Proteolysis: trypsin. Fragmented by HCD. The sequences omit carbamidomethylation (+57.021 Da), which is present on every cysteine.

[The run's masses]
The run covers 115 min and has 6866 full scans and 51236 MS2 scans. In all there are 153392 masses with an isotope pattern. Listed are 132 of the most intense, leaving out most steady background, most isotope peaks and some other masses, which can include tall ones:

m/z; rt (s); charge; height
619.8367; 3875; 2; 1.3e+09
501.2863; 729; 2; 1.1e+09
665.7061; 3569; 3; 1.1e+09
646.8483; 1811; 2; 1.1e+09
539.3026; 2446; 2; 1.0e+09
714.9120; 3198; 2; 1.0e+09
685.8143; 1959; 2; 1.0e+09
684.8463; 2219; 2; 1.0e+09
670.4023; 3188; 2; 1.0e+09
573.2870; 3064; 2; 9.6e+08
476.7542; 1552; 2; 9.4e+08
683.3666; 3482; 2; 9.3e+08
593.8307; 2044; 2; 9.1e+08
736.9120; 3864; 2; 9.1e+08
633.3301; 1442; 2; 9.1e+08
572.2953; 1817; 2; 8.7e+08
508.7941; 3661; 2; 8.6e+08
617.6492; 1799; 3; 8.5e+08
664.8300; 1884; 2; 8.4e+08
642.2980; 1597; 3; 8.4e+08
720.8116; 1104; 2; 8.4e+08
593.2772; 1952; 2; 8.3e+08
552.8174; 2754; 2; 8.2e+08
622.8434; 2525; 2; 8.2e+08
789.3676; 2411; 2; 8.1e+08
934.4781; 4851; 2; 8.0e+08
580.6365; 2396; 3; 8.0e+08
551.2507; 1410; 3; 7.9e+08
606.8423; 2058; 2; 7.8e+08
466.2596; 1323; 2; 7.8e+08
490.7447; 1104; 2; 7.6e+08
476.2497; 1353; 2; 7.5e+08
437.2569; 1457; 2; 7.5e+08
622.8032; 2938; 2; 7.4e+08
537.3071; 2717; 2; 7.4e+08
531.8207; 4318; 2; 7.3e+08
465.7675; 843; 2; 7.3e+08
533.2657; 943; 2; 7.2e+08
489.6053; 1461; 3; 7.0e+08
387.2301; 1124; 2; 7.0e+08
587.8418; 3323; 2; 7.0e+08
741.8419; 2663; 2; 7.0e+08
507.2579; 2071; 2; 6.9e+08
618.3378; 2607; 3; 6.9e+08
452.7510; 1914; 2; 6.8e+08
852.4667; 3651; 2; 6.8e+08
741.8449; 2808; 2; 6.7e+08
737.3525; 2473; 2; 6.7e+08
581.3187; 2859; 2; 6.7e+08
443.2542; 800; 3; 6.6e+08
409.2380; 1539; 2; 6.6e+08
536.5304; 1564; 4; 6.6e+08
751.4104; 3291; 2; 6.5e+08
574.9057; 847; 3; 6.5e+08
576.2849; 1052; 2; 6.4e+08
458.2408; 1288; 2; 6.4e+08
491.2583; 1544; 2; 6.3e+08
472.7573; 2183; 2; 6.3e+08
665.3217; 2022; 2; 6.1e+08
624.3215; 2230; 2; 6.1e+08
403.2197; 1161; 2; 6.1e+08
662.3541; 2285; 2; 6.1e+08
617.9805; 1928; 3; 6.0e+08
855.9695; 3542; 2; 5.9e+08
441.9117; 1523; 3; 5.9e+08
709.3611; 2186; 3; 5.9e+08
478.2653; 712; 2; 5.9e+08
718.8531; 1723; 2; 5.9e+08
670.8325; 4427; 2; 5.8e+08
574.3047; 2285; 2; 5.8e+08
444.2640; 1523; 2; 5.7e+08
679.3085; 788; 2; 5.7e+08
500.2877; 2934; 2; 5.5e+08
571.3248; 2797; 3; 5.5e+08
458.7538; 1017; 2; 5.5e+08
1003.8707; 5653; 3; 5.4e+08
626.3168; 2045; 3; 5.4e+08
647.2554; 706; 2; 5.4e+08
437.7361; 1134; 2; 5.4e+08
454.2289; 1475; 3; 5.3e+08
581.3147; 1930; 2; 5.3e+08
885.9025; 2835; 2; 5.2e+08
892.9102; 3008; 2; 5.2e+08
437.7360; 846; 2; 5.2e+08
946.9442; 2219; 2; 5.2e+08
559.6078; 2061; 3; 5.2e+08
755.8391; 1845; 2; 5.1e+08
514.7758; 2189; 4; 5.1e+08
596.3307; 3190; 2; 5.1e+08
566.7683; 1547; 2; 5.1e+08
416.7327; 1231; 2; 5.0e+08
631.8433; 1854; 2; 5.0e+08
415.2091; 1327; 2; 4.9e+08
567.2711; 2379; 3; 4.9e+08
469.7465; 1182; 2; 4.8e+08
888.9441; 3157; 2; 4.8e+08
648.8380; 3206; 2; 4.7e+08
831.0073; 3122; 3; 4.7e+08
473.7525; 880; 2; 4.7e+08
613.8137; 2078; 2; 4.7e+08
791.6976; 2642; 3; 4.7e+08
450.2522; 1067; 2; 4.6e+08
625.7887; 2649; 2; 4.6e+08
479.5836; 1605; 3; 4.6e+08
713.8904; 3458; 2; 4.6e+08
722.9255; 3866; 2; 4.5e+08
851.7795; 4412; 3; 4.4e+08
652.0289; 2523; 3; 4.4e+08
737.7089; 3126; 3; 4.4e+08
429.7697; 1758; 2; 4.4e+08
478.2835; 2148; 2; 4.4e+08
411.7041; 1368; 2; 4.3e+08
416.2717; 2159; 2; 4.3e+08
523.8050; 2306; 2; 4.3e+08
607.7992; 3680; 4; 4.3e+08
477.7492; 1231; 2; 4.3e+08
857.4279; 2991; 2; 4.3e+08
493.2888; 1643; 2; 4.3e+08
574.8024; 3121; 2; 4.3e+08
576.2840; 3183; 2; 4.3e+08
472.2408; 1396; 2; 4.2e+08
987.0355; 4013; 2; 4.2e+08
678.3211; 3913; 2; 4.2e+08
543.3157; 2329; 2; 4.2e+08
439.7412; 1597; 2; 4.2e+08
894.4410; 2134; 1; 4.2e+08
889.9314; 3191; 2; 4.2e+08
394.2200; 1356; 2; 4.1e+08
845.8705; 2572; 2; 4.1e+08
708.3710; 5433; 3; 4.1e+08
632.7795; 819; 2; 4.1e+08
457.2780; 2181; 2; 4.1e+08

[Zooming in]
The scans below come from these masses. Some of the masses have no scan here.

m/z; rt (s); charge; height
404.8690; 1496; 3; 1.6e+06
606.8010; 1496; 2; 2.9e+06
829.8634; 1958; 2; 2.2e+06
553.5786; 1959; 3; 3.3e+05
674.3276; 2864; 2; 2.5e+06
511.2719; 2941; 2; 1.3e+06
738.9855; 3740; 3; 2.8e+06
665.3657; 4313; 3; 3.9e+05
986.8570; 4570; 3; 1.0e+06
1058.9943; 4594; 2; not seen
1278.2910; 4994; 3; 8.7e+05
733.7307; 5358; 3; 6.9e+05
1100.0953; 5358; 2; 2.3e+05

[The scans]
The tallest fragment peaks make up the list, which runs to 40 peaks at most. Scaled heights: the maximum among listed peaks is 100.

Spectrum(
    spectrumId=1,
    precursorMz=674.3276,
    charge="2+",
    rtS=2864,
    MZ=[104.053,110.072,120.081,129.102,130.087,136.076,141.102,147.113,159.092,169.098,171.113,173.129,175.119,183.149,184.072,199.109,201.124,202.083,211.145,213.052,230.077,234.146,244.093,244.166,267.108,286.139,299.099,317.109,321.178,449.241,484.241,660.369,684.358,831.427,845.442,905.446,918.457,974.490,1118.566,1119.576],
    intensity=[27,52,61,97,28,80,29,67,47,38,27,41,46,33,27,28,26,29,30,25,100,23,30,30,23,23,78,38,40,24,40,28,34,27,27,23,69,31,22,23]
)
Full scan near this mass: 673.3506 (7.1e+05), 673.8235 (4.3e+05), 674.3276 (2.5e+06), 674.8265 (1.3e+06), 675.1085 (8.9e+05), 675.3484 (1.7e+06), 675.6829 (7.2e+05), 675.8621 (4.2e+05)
Rank 1: NDSLSFSLYSSK (prob. 99%)
Assigned peaks: immonium F at 120.081; y1-H2O at 129.102; y1-NH3 at 130.087; immonium Y at 136.076; y1 at 147.113; int. SL-CO at 173.129; int. SL at 201.124; a2 at 202.083; b2-NH3 at 213.052; b2 at 230.077; y2 at 234.146; b3-H2O at 299.099; b3 at 317.109; y3 at 321.178; y4 at 484.241; y6 at 684.358; y7 at 831.427; y8 at 918.457; y10 at 1118.566; y10 isotope at 1119.576

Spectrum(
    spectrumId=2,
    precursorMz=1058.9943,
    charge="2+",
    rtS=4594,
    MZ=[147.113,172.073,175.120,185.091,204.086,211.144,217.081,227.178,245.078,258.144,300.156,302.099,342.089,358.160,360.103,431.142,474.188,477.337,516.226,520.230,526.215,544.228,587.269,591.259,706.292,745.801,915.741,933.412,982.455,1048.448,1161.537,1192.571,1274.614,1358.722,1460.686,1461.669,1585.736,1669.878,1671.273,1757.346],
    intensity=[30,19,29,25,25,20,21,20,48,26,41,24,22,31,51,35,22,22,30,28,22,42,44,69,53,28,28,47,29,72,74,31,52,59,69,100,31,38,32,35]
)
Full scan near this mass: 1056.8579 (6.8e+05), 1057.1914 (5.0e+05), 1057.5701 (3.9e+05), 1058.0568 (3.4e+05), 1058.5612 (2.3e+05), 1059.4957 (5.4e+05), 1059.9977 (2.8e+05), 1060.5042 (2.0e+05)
Rank 1: IADDELGELLDNIDADEEK (prob. 99%)
Assigned peaks: y1 at 147.113; int. DE-CO at 217.081; int. LL at 227.178; int. DE at 245.078; y2-H2O at 258.144; b3 at 300.156; int. ADD at 302.099; int. DEL at 358.160; int. DDE at 360.103; int. ADDE at 431.142; y4 at 520.230; b5-H2O at 526.215; b5 at 544.228; y5 at 591.259; y6 at 706.292; y8 at 933.412; y9 at 1048.448; y10 at 1161.537; y11 at 1274.614; y13 at 1460.686

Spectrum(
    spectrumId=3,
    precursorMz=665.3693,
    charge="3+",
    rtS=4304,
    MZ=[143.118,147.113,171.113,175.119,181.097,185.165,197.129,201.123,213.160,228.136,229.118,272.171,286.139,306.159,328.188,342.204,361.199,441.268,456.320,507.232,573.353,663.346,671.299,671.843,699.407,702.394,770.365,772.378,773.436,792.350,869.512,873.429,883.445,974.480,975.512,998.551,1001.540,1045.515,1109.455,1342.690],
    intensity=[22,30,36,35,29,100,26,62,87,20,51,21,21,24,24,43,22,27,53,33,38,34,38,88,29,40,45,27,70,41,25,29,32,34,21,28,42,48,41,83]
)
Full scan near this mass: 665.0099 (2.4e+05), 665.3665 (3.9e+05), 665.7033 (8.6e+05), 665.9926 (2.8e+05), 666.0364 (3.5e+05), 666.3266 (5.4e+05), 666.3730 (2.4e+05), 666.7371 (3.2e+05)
Rank 1: VPAGCWVLIEGIDQPIVK (prob. 99%)
Assigned peaks: y1 at 147.113; b2 at 197.129; y4 at 456.320; b6 at 671.299; y6 at 699.407; b7 at 770.365; y8 at 869.512; b8 at 883.445; y9 at 998.551
Another precursor seems to contribute: LVLDIVPTVATTHVTEMR, 3+, precursor 665.70. Ions: y1 at 175.119; b2 at 213.160; y2 at 306.159; y6 at 772.378; y7 at 873.429; y8 at 974.480; y9 at 1045.515; y12 at 1342.690

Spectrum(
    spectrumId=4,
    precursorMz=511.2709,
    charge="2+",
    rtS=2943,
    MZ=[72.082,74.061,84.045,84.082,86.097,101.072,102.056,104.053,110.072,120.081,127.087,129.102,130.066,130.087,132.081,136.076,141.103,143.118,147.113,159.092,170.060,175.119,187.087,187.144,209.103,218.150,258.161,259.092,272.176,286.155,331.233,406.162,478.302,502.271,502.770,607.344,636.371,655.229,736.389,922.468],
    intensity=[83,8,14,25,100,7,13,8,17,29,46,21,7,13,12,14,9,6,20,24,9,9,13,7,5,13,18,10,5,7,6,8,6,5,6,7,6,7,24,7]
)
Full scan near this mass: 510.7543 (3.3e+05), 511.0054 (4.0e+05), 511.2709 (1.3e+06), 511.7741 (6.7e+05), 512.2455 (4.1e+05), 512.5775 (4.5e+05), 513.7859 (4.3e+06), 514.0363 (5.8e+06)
Rank 1: VWEEFLAK (prob. 99%)
Assigned peaks: immonium V at 72.082; immonium E-H2O at 84.045; immonium K-NH3 at 84.082; immonium L/I at 86.097; immonium E at 102.056; immonium F at 120.081; y1-H2O at 129.102; y1-NH3 at 130.087; y1 at 147.113; immonium W at 159.092; y2 at 218.150; a2 at 258.161; int. EE at 259.092; b2 at 286.155; y3 at 331.233; int. EEF at 406.162; y4 at 478.302; p-H2O++ at 502.271; p-H2O++ isotope at 502.770; y5 at 607.344; y6 at 736.389; y7 at 922.468

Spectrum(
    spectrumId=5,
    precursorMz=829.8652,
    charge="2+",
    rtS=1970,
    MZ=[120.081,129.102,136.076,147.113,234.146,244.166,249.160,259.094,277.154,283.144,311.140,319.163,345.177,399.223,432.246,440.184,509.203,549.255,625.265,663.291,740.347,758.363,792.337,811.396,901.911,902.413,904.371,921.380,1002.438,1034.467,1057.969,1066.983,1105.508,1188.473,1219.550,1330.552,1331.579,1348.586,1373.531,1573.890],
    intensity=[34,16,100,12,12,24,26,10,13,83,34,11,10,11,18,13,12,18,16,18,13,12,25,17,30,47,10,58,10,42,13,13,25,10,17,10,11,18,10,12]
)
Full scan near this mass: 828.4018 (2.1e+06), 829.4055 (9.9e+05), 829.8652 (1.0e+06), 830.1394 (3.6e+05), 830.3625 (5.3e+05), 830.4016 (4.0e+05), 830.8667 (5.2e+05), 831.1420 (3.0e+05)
Rank 1: YFENAIEENGEESK (prob. 99%)
Assigned peaks: immonium F at 120.081; y1-H2O at 129.102; immonium Y at 136.076; y1 at 147.113; y2 at 234.146; int. EE at 259.094; a2 at 283.144; b2 at 311.140; y3-H2O at 345.177; b3 at 440.184; y5 at 549.255; b5 at 625.265; y6 at 663.291; y7 at 792.337; y8 at 921.380; y9 at 1034.467; y10 at 1105.508; y11 at 1219.550; y12-NH3 at 1331.579; y12 at 1348.586

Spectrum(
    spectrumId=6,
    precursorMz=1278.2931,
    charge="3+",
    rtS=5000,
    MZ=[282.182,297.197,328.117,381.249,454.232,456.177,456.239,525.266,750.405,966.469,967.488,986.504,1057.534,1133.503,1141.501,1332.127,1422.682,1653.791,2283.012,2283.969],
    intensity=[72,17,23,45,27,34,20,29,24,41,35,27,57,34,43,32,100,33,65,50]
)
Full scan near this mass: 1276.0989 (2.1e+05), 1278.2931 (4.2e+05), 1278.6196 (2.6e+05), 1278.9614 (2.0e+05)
Rank 1: YNPLNEALAAIPIAVPDDQSSTEPMDISEGSITSGTK with an M+1 precursor (prob. 60%)
Assigned peaks: int. AIP at 282.182; int. PDD at 328.117; int. PIAV at 381.249; int. PLNE at 454.232; int. PDDQ at 456.177; int. PLNEA at 525.266; y8 at 750.405; y10 at 966.469; b9 at 986.504; b10 at 1057.534; y22++ at 1141.501; y14 at 1422.682

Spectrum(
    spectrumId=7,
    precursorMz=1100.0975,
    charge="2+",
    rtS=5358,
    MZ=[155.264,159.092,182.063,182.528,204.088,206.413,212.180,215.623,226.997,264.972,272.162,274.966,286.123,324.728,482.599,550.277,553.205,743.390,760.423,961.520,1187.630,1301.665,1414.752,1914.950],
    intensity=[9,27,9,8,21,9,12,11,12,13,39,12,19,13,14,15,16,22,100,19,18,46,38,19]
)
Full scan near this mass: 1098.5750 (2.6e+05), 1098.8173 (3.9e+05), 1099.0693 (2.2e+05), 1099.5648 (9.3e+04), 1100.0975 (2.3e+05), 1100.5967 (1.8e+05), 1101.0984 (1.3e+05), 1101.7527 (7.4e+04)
Rank 1: IGVWESLLNNLAEPLSNTTK (prob. 90%)
Assigned peaks: immonium W at 159.092; y5 at 550.277; y7-NH3 at 743.390; y7 at 760.423; y11 at 1187.630; y12 at 1301.665; y13 at 1414.752

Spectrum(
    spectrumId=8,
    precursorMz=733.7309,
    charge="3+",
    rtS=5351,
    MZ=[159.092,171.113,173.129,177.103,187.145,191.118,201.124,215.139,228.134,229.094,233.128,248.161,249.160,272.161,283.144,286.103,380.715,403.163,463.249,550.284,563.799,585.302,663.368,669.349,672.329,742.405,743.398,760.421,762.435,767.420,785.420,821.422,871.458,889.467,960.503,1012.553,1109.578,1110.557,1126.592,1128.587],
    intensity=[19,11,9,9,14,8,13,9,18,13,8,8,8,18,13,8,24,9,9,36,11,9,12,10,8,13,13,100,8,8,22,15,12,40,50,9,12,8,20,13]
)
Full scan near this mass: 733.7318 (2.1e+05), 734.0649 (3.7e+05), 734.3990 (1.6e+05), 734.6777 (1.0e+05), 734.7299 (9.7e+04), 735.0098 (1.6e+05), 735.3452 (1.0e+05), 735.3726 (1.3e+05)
Rank 1: IGVWESLLNNLAEPLSNTTK (prob. 99%)
Assigned peaks: immonium W at 159.092; b2 at 171.113; int. SL-CO at 173.129; int. SL at 201.124; int. LN at 228.134; int. NN at 229.094; y2 at 248.161; y7++ at 380.715; int. WES at 403.163; y4 at 463.249; y5 at 550.284; b5 at 585.302; y6 at 663.368; b6 at 672.329; y7-H2O at 742.405; y7-NH3 at 743.398; y7 at 760.421; b7 at 785.420; y8-H2O at 871.458; y8 at 889.467; y9 at 960.503; b9 at 1012.553; b10 at 1126.592

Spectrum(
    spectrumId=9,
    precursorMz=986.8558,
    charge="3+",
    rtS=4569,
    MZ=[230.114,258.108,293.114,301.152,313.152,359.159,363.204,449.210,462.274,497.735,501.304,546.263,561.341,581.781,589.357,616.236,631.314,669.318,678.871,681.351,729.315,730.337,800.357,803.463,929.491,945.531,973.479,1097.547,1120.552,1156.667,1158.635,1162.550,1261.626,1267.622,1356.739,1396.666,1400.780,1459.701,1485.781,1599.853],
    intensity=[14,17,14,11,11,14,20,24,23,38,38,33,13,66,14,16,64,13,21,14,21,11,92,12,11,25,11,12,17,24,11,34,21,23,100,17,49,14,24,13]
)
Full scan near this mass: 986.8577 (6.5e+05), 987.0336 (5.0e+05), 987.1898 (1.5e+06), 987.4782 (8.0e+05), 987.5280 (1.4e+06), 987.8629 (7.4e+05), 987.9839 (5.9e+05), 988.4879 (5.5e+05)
Rank 1: DESHFIAPPPAVVLEPTNVEQVSEILK (prob. 99%)
Assigned peaks: int. EQ-CO at 230.114; int. EQ at 258.108; int. PTN at 313.152; int. APPP at 363.204; b8++ at 449.210; int. PPPAV at 462.274; b9++ at 497.735; b10++ at 546.263; int. PPPAVV at 561.341; b11++ at 581.781; y5 at 589.357; b5 at 616.236; b12++ at 631.314; int. PTNVEQ at 669.318; y12++ at 678.871; b6 at 729.315; b7 at 800.357; y8 at 945.531; y10 at 1158.635; b11 at 1162.550; b12 at 1261.626; y12 at 1356.739; y13 at 1485.781
Another precursor seems to contribute: YEATLEFFDEIDPASVK, 2+, precursor 987.47. Ions: b2 at 293.114; y5 at 501.304; y9 at 973.479; y10 at 1120.552; y11 at 1267.622; y12 at 1396.666

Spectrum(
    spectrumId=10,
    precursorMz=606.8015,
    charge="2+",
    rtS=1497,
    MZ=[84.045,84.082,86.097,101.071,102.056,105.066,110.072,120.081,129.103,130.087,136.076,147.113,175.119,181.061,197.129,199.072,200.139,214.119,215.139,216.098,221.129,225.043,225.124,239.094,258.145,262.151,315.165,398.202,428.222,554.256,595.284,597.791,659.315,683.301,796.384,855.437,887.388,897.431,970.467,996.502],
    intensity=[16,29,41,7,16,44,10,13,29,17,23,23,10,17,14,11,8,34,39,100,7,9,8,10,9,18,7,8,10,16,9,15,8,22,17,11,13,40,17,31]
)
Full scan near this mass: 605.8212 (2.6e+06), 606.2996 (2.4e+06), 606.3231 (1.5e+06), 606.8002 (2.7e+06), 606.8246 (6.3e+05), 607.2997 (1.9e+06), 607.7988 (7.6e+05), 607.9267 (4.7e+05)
Rank 1: SQVTIEYESR with an M+1 precursor (prob. 90%)
Assigned peaks: immonium E-H2O at 84.045; immonium L/I at 86.097; immonium Q at 101.071; immonium E at 102.056; immonium Y at 136.076; y1 at 175.119; int. TI-H2O at 197.129; b2-NH3 at 199.072; int. TI at 215.139; b2 at 216.098; y2 at 262.151; b3 at 315.165; b4-H2O at 398.202; y4 at 554.256; p-NH3++ at 597.791; y5 at 683.301; y6 at 796.384; y7 at 897.431; y8 at 996.502

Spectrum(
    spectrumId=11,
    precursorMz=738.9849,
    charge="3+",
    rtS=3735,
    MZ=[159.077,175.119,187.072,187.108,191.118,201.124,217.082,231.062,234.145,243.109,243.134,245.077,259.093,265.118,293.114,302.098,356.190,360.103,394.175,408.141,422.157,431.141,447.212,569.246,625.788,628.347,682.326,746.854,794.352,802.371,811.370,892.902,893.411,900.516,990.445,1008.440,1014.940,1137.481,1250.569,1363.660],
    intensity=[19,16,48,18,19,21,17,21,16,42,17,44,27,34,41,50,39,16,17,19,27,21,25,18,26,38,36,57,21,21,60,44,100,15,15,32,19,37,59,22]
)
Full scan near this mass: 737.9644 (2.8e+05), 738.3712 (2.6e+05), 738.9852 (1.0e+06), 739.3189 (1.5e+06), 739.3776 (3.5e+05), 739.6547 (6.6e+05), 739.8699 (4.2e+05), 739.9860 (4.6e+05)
Rank 1: ADDEYEEILEDVRDECSK (prob. 99%)
Assigned peaks: a2 at 159.077; b2 at 187.072; int. DE-CO at 217.082; int. DD at 231.062; y2 at 234.145; int. EI at 243.134; int. DE at 245.077; int. EE at 259.093; int. EY-CO at 265.118; int. EY at 293.114; b3 at 302.098; int. DDE at 360.103; y3 at 394.175; int. DEY at 408.141; int. EYE at 422.157; b4 at 431.141; y7++ at 447.212; y9++ at 569.246; y10++ at 625.788; y11++ at 682.326; y12++ at 746.854; y6 at 794.352; y13-H2O++ at 802.371; y13++ at 811.370; y14++ at 892.902; y7 at 893.411; y8 at 1008.440; y16++ at 1014.940; y9 at 1137.481; y10 at 1250.569; y11 at 1363.660

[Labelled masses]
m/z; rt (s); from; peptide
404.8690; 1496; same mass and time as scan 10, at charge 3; SQVTIEYESR with an M+1 precursor
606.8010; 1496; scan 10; SQVTIEYESR with an M+1 precursor
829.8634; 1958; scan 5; YFENAIEENGEESK
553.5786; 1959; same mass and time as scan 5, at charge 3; YFENAIEENGEESK
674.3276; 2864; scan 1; NDSLSFSLYSSK
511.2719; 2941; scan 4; VWEEFLAK
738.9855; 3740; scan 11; ADDEYEEILEDVRDECSK
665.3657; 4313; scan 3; VPAGCWVLIEGIDQPIVK
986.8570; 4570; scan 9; DESHFIAPPPAVVLEPTNVEQVSEILK
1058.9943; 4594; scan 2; IADDELGELLDNIDADEEK
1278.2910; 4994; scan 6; YNPLNEALAAIPIAVPDDQSSTEPMDISEGSITSGTK with an M+1 precursor (uncertain)
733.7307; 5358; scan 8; IGVWESLLNNLAEPLSNTTK
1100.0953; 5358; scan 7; IGVWESLLNNLAEPLSNTTK